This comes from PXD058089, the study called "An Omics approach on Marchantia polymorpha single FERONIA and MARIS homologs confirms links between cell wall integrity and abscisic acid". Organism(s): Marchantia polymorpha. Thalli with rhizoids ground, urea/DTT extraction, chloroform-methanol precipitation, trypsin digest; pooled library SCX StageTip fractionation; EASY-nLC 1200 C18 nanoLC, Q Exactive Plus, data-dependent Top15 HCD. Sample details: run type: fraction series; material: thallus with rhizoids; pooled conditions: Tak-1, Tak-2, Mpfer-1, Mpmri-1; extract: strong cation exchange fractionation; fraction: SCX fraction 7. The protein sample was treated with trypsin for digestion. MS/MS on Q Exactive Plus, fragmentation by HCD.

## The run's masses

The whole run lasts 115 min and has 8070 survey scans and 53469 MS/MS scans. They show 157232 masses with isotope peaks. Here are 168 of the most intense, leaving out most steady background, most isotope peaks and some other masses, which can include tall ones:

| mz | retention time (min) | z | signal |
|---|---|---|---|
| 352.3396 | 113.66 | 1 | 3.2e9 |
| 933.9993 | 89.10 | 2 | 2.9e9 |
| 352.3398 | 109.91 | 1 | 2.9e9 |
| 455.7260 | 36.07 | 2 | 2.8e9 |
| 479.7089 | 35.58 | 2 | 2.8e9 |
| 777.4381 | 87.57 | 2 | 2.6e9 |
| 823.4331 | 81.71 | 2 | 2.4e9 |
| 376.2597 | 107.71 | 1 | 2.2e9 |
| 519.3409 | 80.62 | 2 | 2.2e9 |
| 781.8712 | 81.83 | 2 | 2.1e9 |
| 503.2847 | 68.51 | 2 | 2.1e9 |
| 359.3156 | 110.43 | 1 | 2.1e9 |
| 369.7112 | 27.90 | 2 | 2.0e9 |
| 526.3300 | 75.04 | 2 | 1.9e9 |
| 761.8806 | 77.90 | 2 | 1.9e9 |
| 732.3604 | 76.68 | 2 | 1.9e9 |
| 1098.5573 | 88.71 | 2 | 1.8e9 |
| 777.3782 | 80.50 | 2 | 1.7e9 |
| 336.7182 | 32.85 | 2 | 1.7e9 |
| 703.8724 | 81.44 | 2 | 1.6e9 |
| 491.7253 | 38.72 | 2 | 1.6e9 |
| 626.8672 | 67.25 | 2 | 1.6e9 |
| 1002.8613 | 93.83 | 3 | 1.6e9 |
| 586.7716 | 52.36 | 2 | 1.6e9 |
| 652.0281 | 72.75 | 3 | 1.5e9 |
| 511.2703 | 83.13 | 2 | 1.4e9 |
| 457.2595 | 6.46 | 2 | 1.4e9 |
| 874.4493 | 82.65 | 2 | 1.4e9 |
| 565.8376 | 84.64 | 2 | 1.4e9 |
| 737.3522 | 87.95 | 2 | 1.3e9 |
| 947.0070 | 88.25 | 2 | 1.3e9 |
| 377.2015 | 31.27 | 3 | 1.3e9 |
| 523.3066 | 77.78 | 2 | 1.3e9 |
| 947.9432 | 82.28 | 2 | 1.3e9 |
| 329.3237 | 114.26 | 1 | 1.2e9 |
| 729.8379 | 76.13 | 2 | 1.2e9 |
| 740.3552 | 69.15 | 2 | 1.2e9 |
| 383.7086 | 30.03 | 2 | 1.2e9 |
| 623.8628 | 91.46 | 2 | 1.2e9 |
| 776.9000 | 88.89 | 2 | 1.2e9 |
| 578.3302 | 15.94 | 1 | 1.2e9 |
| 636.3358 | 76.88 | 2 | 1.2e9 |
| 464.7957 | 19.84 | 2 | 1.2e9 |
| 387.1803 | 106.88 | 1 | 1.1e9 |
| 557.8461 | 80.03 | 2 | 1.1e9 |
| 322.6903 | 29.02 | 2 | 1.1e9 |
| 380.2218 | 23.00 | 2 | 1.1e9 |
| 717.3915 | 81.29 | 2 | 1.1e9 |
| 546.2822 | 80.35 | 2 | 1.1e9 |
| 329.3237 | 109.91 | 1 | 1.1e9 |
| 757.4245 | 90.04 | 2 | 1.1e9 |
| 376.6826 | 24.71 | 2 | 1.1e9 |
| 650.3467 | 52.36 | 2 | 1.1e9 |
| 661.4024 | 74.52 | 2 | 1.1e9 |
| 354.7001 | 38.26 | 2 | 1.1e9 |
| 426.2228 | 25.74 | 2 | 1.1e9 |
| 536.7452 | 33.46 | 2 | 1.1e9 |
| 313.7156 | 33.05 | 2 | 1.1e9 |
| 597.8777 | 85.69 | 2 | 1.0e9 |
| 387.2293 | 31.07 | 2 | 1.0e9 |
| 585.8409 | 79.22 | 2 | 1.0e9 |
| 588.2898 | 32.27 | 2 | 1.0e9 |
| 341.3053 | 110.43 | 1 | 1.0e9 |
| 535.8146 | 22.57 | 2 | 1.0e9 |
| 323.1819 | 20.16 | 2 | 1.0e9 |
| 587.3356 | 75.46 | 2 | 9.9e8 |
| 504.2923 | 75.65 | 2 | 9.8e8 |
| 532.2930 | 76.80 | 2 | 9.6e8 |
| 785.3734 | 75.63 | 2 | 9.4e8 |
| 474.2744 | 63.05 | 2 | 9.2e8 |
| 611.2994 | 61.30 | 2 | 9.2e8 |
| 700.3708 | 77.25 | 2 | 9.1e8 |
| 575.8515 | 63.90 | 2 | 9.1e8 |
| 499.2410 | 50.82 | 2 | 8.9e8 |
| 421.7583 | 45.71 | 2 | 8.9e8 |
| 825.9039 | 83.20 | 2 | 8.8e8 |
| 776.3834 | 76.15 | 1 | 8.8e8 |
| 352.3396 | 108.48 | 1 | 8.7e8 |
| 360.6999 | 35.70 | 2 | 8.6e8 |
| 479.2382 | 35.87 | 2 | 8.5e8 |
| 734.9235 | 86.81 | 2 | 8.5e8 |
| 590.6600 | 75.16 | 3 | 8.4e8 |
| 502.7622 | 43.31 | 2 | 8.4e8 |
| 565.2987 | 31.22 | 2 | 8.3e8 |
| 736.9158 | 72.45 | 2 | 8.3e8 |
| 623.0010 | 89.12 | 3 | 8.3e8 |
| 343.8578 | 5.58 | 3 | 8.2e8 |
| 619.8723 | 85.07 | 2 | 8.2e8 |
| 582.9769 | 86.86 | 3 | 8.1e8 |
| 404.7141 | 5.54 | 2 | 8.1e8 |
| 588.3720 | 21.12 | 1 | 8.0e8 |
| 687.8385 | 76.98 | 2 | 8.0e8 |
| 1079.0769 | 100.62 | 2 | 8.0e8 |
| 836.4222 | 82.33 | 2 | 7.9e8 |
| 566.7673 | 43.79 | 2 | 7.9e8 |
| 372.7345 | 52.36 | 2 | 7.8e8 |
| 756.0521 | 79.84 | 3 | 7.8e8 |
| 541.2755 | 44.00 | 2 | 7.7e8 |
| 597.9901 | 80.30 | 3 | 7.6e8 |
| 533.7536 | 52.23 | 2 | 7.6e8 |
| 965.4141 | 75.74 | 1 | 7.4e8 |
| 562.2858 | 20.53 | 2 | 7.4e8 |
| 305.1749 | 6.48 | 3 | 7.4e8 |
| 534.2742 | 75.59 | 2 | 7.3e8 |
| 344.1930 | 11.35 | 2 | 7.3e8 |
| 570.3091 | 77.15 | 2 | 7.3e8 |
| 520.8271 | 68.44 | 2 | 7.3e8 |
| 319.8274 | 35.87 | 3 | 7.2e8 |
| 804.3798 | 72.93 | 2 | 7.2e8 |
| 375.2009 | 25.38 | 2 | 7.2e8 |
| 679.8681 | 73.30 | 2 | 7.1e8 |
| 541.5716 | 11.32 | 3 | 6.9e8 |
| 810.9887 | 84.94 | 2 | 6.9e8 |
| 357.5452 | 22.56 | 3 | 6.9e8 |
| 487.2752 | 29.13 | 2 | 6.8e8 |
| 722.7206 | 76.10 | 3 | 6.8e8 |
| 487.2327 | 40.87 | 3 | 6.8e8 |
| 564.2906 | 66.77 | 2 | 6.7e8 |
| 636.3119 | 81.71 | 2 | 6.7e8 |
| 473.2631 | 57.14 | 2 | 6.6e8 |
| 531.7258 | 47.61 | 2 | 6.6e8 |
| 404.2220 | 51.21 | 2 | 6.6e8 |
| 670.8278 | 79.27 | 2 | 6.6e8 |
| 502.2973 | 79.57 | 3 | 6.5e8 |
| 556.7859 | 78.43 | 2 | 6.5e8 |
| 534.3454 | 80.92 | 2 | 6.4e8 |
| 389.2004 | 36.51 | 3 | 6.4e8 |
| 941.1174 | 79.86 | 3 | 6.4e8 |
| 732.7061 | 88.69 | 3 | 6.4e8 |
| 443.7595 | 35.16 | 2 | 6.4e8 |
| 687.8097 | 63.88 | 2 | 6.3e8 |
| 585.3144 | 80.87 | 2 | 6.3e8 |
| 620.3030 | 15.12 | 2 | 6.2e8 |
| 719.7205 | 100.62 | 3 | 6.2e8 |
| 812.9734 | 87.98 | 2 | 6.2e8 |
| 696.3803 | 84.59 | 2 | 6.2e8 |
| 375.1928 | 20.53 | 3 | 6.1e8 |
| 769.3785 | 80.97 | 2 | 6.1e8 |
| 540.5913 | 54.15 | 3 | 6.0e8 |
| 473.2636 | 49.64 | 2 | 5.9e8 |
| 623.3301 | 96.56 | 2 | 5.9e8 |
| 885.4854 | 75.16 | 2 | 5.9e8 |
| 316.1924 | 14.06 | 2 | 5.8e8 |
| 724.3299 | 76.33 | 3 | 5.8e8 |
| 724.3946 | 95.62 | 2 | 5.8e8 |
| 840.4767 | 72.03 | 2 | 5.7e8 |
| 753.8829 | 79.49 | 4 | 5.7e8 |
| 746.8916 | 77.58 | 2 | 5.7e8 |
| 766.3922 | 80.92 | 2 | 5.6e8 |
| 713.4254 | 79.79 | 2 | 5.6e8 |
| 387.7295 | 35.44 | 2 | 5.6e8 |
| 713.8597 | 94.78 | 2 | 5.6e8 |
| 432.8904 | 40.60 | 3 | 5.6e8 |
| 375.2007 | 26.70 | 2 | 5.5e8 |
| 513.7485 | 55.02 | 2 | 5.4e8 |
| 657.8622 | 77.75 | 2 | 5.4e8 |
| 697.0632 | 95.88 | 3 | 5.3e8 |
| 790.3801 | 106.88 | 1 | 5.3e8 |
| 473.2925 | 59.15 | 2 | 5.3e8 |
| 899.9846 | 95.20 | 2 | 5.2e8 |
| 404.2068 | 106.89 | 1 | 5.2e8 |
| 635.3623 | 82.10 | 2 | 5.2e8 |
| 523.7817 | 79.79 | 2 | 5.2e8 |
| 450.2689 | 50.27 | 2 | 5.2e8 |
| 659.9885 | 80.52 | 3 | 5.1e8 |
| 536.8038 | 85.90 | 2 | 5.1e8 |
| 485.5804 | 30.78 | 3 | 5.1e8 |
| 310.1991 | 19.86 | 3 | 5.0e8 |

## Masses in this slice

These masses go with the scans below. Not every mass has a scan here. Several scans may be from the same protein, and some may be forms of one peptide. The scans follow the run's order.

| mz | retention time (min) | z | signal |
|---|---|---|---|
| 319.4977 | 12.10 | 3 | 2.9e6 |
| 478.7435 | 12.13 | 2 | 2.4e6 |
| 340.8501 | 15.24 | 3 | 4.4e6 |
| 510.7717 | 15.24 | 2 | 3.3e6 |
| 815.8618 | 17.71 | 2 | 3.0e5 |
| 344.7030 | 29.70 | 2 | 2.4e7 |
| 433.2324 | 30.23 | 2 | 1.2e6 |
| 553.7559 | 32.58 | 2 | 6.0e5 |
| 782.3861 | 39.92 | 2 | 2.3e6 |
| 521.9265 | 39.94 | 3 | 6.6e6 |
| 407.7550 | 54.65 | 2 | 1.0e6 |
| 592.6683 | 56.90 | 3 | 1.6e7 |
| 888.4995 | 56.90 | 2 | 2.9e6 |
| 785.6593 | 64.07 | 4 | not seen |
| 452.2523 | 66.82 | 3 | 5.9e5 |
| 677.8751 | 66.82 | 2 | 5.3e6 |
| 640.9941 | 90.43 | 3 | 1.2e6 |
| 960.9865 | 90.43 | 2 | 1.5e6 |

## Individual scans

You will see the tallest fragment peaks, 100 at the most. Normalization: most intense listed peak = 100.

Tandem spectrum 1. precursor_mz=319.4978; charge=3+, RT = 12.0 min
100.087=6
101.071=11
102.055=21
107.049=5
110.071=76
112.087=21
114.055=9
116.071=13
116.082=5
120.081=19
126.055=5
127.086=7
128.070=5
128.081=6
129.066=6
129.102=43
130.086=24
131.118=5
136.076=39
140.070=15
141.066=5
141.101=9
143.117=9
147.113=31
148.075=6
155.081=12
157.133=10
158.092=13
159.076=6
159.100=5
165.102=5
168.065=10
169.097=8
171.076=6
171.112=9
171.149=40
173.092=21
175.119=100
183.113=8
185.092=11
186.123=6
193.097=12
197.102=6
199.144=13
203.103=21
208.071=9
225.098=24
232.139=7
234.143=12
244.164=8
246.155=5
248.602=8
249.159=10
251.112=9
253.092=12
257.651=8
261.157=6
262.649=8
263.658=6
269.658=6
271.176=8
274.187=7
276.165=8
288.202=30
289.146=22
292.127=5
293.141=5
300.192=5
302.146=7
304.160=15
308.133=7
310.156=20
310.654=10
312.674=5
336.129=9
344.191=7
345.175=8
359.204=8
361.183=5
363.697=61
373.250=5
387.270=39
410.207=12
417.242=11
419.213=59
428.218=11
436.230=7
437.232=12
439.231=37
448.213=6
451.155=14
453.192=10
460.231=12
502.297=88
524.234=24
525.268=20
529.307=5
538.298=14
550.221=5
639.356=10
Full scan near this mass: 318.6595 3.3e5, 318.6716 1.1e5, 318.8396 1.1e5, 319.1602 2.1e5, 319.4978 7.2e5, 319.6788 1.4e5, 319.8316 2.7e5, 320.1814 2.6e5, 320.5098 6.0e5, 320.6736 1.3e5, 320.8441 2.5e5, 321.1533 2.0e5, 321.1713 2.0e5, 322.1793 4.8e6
What each peak is:
mz,ion
102.055,immonium E
110.071,immonium H
112.087,immonium R-17
158.092,y1-17
175.119,y1
203.103,a2
271.176,y2-17
288.202,y2
363.697,y6^2+
387.270,y3
419.213,y7-18^2+
428.218,y7^2+
502.297,y4
639.356,y5
Shortlist:
- TESHDVLR - 0.99
From: Uncharacterized protein (AXG93_2899s1100, A0A176VCQ9)

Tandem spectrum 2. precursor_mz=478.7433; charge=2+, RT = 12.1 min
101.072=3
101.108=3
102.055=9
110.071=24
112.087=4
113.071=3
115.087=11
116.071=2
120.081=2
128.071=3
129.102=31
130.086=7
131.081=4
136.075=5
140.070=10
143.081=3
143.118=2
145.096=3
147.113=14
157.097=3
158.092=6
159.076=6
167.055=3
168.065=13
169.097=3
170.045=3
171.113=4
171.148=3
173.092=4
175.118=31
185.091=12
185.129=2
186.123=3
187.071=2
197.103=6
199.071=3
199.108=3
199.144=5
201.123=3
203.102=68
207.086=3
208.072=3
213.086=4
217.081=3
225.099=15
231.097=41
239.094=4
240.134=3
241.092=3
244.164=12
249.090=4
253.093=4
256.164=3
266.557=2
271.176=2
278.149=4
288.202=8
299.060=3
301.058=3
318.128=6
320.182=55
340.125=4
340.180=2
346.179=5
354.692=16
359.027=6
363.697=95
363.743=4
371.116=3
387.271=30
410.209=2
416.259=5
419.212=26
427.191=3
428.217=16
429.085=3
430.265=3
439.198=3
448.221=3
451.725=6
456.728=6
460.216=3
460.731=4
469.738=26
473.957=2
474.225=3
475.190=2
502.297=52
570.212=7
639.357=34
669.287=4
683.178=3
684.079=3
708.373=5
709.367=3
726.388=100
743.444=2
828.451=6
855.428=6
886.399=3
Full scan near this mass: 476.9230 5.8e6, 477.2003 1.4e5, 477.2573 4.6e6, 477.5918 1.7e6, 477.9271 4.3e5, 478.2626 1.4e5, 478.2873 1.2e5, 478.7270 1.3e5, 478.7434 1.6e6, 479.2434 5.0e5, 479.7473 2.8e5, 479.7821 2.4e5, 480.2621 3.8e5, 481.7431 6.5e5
The same neutral mass as scan 1, in a different charge state and at about the same time. Shared peaks include that scan's y1, y2, y3, y4, y5, y6^2+ and y7^2+.
What each peak is:
mz,ion
102.055,immonium E
110.071,immonium H
112.087,immonium R-17
158.092,y1-17
175.118,y1
197.103,internal SH-28
199.071,internal ES-18
203.102,a2
207.086,internal SH-18
213.086,b2-18
217.081,internal ES
225.099,internal SH
231.097,b2
253.093,internal HD
271.176,y2-17
288.202,y2
318.128,b3
320.182,y5^2+
340.125,internal SHD
354.692,y6-18^2+
363.697,y6^2+
387.271,y3
419.212,y7-18^2+
428.217,y7^2+
469.738,prec-18^2+
502.297,y4
570.212,b5
639.357,y5
669.287,b6
708.373,y6-18
709.367,y6-17
726.388,y6
855.428,y7
Shortlist:
- TESHDVLR - 0.99
From: Uncharacterized protein (AXG93_2899s1100, A0A176VCQ9)

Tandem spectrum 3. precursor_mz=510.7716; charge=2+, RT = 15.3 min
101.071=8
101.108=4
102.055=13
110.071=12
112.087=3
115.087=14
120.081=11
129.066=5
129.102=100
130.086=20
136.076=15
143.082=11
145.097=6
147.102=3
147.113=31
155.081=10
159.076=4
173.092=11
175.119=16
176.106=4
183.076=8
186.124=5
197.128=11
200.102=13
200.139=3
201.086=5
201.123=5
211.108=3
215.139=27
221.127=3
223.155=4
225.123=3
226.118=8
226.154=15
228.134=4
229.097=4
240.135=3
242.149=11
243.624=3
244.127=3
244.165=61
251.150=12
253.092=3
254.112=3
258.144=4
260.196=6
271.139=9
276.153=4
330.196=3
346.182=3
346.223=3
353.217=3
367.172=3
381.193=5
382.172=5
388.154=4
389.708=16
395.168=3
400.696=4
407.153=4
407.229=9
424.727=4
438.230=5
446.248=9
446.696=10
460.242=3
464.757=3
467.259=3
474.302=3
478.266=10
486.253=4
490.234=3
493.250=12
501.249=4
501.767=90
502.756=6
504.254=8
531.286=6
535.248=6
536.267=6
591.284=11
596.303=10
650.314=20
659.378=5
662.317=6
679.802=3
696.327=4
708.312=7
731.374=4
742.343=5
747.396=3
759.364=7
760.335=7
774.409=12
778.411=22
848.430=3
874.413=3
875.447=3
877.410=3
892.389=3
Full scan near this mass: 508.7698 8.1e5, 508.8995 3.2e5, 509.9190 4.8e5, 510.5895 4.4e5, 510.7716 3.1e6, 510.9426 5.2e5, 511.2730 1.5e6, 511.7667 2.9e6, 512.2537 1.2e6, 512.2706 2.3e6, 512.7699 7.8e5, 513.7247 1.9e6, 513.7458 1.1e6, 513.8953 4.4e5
What each peak is:
mz,ion
101.108,immonium K
102.055,a1
129.102,y1-18
130.086,y1-17
136.076,immonium Y
147.113,y1
215.139,a2
225.123,b2-18
226.154,y2-18
244.165,y2
353.217,b3-18
381.193,y6-17^2+
389.708,y6^2+
407.153,internal NEY
407.229,y3
446.248,y7^2+
467.259,b4-18
501.767,prec-18^2+
535.248,internal KNEY
536.267,y4
596.303,b5-18
650.314,y5
759.364,b6-18
778.411,y6
Shortlist:
- EIKNEYPK - 0.99
From: Nodulin-like domain-containing protein (Mp_6g03460, A0AAF6BN52)

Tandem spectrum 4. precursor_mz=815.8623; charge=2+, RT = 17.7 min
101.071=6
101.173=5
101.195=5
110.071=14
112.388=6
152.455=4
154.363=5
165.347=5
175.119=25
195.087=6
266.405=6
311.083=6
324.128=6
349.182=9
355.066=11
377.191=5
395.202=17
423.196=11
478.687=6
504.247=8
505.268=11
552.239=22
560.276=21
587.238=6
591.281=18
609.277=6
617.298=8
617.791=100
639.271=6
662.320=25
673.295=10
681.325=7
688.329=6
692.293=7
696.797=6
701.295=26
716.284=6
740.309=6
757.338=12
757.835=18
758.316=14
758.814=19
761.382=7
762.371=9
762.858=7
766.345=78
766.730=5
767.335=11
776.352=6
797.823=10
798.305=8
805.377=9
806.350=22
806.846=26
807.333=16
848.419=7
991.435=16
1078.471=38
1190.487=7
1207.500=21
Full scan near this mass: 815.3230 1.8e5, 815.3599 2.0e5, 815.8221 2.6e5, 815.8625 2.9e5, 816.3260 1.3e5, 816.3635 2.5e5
What each peak is: none made
Shortlist: unknown

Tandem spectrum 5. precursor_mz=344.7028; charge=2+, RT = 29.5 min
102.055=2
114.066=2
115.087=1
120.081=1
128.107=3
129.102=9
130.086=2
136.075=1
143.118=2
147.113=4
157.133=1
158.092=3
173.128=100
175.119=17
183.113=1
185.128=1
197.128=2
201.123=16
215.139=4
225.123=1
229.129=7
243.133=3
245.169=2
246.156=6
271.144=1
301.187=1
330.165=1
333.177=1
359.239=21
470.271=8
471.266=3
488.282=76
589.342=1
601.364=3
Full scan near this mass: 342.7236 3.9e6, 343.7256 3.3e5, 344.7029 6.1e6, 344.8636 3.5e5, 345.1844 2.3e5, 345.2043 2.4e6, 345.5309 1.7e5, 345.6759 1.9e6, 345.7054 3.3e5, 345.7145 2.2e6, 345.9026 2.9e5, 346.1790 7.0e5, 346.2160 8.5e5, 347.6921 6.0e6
What each peak is: none made
Shortlist: no reliable match

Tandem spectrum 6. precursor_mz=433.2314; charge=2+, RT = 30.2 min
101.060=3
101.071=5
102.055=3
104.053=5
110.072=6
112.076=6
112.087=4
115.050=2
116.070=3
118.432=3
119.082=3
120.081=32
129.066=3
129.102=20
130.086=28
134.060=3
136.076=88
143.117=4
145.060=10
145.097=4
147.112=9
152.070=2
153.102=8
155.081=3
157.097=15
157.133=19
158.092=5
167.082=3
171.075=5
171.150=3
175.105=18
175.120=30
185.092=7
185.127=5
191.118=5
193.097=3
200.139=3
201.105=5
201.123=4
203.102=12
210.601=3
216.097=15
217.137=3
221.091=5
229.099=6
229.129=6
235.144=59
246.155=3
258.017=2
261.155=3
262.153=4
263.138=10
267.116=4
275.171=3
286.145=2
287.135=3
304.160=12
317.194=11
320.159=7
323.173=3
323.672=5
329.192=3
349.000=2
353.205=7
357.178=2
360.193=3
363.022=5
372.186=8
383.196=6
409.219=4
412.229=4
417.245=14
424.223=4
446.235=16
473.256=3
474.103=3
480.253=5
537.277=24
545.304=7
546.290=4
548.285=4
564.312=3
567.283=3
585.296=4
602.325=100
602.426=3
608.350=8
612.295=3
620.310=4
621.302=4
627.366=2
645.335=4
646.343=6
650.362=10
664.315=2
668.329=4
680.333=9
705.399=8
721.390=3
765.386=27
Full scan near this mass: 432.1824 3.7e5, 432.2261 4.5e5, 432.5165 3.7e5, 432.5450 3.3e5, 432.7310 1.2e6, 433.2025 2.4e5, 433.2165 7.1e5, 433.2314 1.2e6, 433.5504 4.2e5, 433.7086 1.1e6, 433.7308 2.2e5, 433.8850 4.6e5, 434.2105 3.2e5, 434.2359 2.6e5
What each peak is:
mz,ion
112.087,immonium R-17
136.076,immonium Y
145.060,b2
158.092,y1-17
175.120,y1
216.097,b3
229.129,y2-17
246.155,y2
409.219,y3
424.223,prec-18^2+
480.253,y4
537.277,y5
620.310,b7
650.362,y6
721.390,y7
Shortlist:
- SGALGAYAR - 0.95
From: Nodulin-like domain-containing protein (Mp_6g03460, A0AAF6BN52)
Apparently also in the isolation window: VYGVEAAR (2+), giving b2 263.138, y3 317.194, b3 320.159, y4 446.235, y5 545.304, y6 602.325, y7 765.386

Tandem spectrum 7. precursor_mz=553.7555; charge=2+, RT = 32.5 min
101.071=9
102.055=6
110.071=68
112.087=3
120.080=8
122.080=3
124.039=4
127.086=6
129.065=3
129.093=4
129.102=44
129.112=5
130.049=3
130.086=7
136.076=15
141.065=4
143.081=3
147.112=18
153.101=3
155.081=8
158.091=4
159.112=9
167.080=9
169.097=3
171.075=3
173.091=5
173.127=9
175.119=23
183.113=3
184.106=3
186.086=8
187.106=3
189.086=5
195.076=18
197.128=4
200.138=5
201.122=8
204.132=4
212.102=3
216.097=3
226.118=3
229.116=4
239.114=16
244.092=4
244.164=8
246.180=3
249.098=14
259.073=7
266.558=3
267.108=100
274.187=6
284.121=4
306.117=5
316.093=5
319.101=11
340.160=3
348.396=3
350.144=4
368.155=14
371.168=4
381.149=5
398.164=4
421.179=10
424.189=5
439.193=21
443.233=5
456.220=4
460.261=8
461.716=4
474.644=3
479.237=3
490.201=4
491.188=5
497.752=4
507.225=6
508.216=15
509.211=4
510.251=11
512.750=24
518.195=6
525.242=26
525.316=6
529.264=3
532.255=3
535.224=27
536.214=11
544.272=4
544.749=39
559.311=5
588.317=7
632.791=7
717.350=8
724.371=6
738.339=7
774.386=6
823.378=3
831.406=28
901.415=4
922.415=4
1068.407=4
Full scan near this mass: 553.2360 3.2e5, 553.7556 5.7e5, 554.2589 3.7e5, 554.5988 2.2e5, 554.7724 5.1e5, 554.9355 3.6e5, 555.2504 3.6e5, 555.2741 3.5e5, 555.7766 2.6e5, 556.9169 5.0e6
What each peak is:
mz,ion
101.071,a1
102.055,immonium E
112.087,immonium R-17
129.112,immonium R
158.091,y1-17
175.119,y1
212.102,b2-64
259.073,b2-17
274.187,y2
316.093,b3-17
443.233,y3-17
460.261,y3
544.749,prec-18^2+
588.317,y4
774.386,y6
831.406,y7
Shortlist:
- QM(ox)GGEQWVR - 0.90
From: Transmembrane 9 superfamily member (Mp_3g06160, A0AAF6AXX8)

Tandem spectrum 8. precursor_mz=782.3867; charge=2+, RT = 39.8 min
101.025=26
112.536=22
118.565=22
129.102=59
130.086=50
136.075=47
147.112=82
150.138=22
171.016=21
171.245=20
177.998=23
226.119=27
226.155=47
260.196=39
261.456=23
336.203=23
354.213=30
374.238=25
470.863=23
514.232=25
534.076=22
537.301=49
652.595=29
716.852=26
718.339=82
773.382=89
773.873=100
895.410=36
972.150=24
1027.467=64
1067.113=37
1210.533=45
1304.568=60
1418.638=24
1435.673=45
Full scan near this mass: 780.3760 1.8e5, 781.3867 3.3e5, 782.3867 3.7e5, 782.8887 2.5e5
What each peak is:
mz,ion
129.102,y1-18
130.086,y1-17
136.075,immonium Y
147.112,y1
226.119,internal PQ
226.155,b2
260.196,y2
336.203,b3-18
354.213,b3
374.238,y3
514.232,b9^2+
537.301,y4
718.339,y12^2+
773.382,prec-18^2+
773.873,prec-17^2+
895.410,y7
1027.467,b9
1304.568,b11
1418.638,y12-17
1435.673,y12
Shortlist:
- KPQSDIENDYNIK - 0.99
From: Nodulin-like domain-containing protein (Mp_6g03460, A0AAF6BN52)

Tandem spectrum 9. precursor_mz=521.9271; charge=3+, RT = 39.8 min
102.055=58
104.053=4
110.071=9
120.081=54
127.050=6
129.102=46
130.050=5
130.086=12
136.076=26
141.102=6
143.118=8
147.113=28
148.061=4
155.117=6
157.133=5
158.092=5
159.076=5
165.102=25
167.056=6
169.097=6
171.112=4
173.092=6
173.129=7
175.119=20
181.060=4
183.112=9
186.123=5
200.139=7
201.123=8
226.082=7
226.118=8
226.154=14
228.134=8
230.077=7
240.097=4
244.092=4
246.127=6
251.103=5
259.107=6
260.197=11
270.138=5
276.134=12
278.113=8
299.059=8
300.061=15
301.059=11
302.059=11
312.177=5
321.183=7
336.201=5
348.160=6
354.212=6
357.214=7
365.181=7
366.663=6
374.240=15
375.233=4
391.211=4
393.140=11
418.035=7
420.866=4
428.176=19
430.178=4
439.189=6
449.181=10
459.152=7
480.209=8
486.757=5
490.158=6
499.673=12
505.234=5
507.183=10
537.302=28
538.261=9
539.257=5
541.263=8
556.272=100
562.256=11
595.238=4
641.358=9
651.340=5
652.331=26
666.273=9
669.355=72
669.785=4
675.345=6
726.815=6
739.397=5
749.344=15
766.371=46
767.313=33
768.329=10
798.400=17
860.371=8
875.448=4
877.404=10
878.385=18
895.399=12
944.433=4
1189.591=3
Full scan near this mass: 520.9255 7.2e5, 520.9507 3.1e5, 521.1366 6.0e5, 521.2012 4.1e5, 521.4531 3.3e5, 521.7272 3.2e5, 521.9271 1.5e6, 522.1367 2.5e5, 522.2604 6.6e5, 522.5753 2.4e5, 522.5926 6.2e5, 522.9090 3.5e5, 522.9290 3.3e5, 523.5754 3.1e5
Same neutral mass as scan 8, in a different charge state and at about the same time. The peaks in common include scan 8's b2, b3, y1, y2, y3 and y4.
What each peak is:
mz,ion
102.055,immonium E
129.102,y1-18
130.086,y1-17
136.076,immonium Y
147.113,y1
169.097,b3-17^2+
200.139,internal NI-28
226.082,internal EN-18
226.118,internal PQ
226.154,b2
228.134,internal NI
230.077,internal ND
244.092,internal EN
260.197,y2
278.113,internal YN
336.201,b3-18
354.212,b3
357.214,y3-17
374.240,y3
393.140,internal NDY
428.176,internal PQSD
505.234,b9-18^2+
507.183,internal NDYN
537.302,y4
538.261,b5-18
541.263,internal PQSDI
556.272,b5
641.358,a6
651.340,b6-18
652.331,y5
669.355,b6
749.344,y6-17
766.371,y6
798.400,b7
877.404,y7-18
878.385,y7-17
Shortlist:
- KPQSDIENDYNIK - 0.99
From: Nodulin-like domain-containing protein (Mp_6g03460, A0AAF6BN52)

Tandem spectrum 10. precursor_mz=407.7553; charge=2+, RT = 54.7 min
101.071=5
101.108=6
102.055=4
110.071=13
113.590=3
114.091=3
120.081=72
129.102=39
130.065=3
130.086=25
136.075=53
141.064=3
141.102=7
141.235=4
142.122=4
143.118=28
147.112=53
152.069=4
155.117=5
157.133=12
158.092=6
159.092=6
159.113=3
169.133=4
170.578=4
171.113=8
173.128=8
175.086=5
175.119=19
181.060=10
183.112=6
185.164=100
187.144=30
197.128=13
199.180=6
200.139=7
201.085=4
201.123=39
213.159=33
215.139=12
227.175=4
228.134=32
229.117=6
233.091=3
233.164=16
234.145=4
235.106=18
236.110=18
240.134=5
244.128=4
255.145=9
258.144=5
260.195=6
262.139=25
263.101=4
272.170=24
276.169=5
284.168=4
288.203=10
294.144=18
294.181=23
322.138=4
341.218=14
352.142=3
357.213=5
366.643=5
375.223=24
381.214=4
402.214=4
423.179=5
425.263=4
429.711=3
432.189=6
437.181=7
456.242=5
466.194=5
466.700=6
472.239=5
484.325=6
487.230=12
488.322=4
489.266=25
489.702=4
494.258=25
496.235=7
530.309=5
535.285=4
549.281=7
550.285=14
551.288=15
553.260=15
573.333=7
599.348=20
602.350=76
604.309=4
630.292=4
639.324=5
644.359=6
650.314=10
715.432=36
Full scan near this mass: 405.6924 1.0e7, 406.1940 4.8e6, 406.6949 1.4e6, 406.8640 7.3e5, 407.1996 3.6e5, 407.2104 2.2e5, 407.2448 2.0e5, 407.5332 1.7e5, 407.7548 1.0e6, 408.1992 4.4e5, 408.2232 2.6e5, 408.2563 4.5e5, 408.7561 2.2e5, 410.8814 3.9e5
What each peak is:
mz,ion
101.108,immonium K
129.102,y1-18
130.086,y1-17
147.112,y1
185.164,a2
213.159,b2
244.128,y2-18
262.139,y2
341.218,internal LLN
357.213,y3-18
375.223,y3
456.242,internal LNLD
472.239,y4-17
489.266,y4
602.350,y5
715.432,y6
Shortlist:
- VLLNLDK - 0.95
From: Glycosyltransferase 61 catalytic domain-containing protein (AXG93_4022s1270, A0A176VZ96)

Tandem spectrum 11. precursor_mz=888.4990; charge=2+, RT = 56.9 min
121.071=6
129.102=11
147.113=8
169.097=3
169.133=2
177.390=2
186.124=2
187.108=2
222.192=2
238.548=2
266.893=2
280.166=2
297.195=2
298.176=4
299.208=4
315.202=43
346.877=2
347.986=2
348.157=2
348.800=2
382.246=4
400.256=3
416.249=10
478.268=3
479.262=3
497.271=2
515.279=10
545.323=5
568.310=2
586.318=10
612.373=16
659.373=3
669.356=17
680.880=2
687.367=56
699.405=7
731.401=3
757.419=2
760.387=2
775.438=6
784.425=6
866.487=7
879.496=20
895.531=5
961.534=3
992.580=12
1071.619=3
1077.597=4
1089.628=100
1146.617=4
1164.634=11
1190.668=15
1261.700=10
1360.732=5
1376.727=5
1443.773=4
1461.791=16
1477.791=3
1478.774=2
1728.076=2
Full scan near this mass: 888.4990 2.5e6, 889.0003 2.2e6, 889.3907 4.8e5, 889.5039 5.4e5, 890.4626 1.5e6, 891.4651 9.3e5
What each peak is:
mz,ion
129.102,y1-18
147.113,y1
169.097,b2-17
186.124,b2
187.108,internal VS
298.176,y3-17
299.208,b3
315.202,y3
382.246,b4-18
400.256,b4
416.249,y4
478.268,internal PPPVS
497.271,b5-18
515.279,b5
545.323,y11^2+
568.310,b6-18
586.318,b6
612.373,y6
659.373,a7
669.356,b7-18
680.880,b14^2+
687.367,b7
699.405,y7
731.401,b15^2+
784.425,b8
879.496,prec-18^2+
895.531,y9
992.580,y10
1071.619,y11-18
1077.597,b11
1089.628,y11
1146.617,b12-18
1164.634,b12
1190.668,y12
1261.700,b13
1360.732,b14
1376.727,y14
1443.773,b15-18
1461.791,b15
1477.791,y15
Shortlist:
- KGLTDATPPPVSPVTPAK - 0.99
From: Uncharacterized protein (AXG93_949s1020, A0A176W0B5)

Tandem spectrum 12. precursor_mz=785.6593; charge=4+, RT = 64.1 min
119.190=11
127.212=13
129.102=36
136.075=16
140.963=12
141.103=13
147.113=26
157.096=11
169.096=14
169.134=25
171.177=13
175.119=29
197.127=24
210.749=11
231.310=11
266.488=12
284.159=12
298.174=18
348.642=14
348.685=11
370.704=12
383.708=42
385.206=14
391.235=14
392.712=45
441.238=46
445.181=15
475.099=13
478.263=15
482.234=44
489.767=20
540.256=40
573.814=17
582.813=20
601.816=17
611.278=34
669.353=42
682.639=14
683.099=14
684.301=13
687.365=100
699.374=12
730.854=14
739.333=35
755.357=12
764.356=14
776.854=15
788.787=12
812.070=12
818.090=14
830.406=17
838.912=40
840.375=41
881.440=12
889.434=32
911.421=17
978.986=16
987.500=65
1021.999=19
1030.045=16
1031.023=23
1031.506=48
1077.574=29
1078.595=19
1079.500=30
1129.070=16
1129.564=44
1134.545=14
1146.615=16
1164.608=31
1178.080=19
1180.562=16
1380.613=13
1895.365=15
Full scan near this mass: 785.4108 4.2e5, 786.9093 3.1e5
What each peak is:
mz,ion
136.075,immonium Y
141.103,b3-18^2+
169.096,b2-17
169.134,internal PV-28
175.119,y1
197.127,internal PV
284.159,internal PVS
298.174,internal PVT
383.708,b8-18^2+
385.206,internal SPVT
391.235,internal PPPV
392.712,b8^2+
441.238,b9^2+
478.263,internal PPPVS
482.234,y4
489.767,b10^2+
540.256,y10^2+
573.814,b12-18^2+
582.813,b12^2+
611.278,y5
669.353,b7-18
687.365,b7
739.333,y6
830.406,y16-17^2+
838.912,y16^2+
840.375,y7
889.434,y17^2+
911.421,y8
978.986,y19-17^2+
987.500,y19^2+
1021.999,y20-18^2+
1030.045,b21^2+
1031.023,y20^2+
1077.574,b11
1078.595,b22^2+
1079.500,y10
1129.070,y22^2+
1129.564,y22^2+ isotope
1146.615,b12-18
1164.608,b12
1180.562,y11
1380.613,y13
Shortlist:
- KGLTDATPPPVSPVTPAKAETPAATQEGSYR with an M+2 precursor - 0.99
From: Uncharacterized protein (AXG93_949s1020, A0A176W0B5)

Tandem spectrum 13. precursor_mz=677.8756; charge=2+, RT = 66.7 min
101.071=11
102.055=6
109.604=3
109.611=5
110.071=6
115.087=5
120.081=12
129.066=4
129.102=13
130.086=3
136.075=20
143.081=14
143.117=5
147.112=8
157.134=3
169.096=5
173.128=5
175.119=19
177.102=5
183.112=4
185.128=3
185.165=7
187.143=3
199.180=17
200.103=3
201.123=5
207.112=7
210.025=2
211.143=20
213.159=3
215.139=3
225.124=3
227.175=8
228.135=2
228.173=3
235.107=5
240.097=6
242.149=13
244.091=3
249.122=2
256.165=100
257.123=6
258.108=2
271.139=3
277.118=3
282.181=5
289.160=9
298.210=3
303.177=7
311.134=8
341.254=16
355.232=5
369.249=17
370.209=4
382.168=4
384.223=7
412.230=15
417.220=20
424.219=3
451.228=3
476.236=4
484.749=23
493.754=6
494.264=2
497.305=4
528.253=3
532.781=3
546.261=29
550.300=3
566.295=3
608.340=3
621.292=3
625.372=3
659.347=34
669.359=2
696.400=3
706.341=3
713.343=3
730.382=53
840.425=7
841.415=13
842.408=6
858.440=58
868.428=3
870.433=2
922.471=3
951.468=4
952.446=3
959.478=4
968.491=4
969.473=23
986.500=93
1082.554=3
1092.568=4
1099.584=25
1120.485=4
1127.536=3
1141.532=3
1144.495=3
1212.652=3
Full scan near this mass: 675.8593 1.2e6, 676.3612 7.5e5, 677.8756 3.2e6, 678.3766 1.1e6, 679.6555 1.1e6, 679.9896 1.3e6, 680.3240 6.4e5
What each peak is:
mz,ion
101.071,immonium Q
102.055,immonium E
115.087,a2
143.081,b2
157.134,internal AL-28
175.119,y1
185.128,internal AL
199.180,internal LI-28
200.103,internal QA
227.175,internal LI
228.173,a3
240.097,internal EQ-18
242.149,internal IQ
256.165,b3
257.123,internal QQ
258.108,internal EQ
289.160,y2
298.210,internal ALI
341.254,a4
355.232,internal LIQ
369.249,b4
370.209,internal IQQ
417.220,y3
484.749,y8-18^2+
493.754,y8^2+
497.305,b5
528.253,y4-18
546.261,y4
550.300,y9^2+
608.340,b6-17
625.372,b6
659.347,y5
669.359,prec-17^2+
696.400,b7
730.382,y6
840.425,y7-18
841.415,y7-17
858.440,y7
968.491,y8-18
969.473,y8-17
986.500,y8
1082.554,y9-17
1099.584,y9
Shortlist:
- AALIQQALEQNR - 0.99
From: C-terminal of Roc (COR) domain-containing protein (AXG93_1707s1000, A0A176W3E9)

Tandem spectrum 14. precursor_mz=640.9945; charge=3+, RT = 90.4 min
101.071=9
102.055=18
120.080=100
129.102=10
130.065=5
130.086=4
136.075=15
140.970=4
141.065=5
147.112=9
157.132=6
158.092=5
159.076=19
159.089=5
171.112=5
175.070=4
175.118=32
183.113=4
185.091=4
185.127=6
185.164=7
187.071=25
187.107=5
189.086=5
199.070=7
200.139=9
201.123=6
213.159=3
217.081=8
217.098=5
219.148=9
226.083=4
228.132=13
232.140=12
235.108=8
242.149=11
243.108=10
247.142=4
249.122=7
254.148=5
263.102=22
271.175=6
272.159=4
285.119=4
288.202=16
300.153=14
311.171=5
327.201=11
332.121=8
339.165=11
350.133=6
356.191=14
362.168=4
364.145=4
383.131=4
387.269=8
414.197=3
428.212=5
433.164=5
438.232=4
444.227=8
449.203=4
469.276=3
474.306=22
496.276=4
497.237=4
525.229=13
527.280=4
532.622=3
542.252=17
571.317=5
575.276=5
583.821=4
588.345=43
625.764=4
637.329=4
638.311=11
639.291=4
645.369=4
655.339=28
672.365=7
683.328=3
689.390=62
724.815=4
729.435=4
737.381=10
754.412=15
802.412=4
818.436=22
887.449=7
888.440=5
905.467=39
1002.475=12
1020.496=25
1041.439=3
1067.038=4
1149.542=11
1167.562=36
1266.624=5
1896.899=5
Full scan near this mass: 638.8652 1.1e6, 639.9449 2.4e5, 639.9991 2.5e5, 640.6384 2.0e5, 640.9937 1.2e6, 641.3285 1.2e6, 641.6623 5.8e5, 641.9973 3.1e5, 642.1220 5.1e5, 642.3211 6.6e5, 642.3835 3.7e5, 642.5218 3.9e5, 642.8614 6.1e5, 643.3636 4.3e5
What each peak is:
mz,ion
101.071,immonium Q
102.055,immonium E
120.080,immonium F
157.132,internal AL-28
158.092,y1-17
159.076,a2
175.118,y1
185.127,internal AL
185.164,internal LV-28
187.071,b2
187.107,internal SV
189.086,internal SE-28
199.070,internal SE-18
200.139,internal NL-28
213.159,internal LV
217.081,internal SE
219.148,internal VF-28
228.132,internal NL
235.108,internal FD-28
242.149,internal LQ
243.108,internal QN
247.142,internal VF
263.102,internal FD
271.175,y2-17
272.159,a3
288.202,y2
300.153,b3
327.201,internal NLV
332.121,internal FDS-18
350.133,internal FDS
356.191,internal LQN
362.168,internal VFD
387.269,y3
428.212,b4
444.227,y8-18^2+
449.203,internal VFDS
469.276,internal LQNL
474.306,y4
525.229,b5-17
542.252,b5
571.317,y5-17
575.276,y10-18^2+
588.345,y5
637.329,b6-18
638.311,b6-17
655.339,b6
672.365,y6-17
689.390,y6
737.381,b7-17
754.412,b7
802.412,y14-18^2+
818.436,y7
887.449,y8-18
888.440,y8-17
905.467,y8
1002.475,y9-18
1020.496,y9
1149.542,y10-18
1167.562,y10
1266.624,y11
Shortlist:
- DALQNLVFDSETNSVLR - 0.99
From: RRM domain-containing protein (Mp_7g01560, A0AAF6BV31)

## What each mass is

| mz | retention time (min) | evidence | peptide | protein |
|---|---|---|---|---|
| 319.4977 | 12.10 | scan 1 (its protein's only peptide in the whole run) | TESHDVLR | Uncharacterized protein (A0A176VCQ9) (rests on one peptide) |
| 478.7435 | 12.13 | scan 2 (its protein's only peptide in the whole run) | TESHDVLR | Uncharacterized protein (A0A176VCQ9) (rests on one peptide) |
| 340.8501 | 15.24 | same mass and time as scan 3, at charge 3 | EIKNEYPK | Nodulin-like domain-containing protein (A0AAF6BN52) |
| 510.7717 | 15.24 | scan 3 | EIKNEYPK | Nodulin-like domain-containing protein (A0AAF6BN52) |
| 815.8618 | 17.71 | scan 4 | unknown | - |
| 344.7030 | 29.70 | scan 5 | unknown | - |
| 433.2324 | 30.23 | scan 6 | SGALGAYAR | Nodulin-like domain-containing protein (A0AAF6BN52) |
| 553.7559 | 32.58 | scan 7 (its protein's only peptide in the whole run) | QM(ox)GGEQWVR | Transmembrane 9 superfamily member (A0AAF6AXX8) (rests on one peptide) |
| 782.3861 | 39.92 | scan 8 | KPQSDIENDYNIK | Nodulin-like domain-containing protein (A0AAF6BN52) |
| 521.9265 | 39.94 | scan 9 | KPQSDIENDYNIK | Nodulin-like domain-containing protein (A0AAF6BN52) |
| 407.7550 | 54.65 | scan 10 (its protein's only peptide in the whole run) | VLLNLDK | Glycosyltransferase 61 catalytic domain-containing protein (A0A176VZ96) (rests on one peptide) |
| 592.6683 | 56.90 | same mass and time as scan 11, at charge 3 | KGLTDATPPPVSPVTPAK | Uncharacterized protein (A0A176W0B5) |
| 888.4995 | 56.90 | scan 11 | KGLTDATPPPVSPVTPAK | Uncharacterized protein (A0A176W0B5) |
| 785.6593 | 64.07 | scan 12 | KGLTDATPPPVSPVTPAKAETPAATQEGSYR with an M+2 precursor | Uncharacterized protein (A0A176W0B5) |
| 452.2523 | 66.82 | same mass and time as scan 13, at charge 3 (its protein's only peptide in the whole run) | AALIQQALEQNR | C-terminal of Roc (COR) domain-containing protein (A0A176W3E9) (rests on one peptide) |
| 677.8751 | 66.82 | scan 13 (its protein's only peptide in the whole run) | AALIQQALEQNR | C-terminal of Roc (COR) domain-containing protein (A0A176W3E9) (rests on one peptide) |
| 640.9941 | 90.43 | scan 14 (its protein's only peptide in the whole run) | DALQNLVFDSETNSVLR | RRM domain-containing protein (A0AAF6BV31) (rests on one peptide) |
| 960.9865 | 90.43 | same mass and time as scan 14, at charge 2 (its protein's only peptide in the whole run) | DALQNLVFDSETNSVLR | RRM domain-containing protein (A0AAF6BV31) (rests on one peptide) |

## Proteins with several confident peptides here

- Scans 3, 6, 8 and 9: 3 peptides of Nodulin-like domain-containing protein (Mp_6g03460, A0AAF6BN52). These scans cover residues 269-281, 298-305 and 545-553 of its 630 residues.
- Scans 11 and 12: 2 peptides of Uncharacterized protein (AXG93_949s1020, A0A176W0B5). These scans cover residues 98-128 of its 157 residues.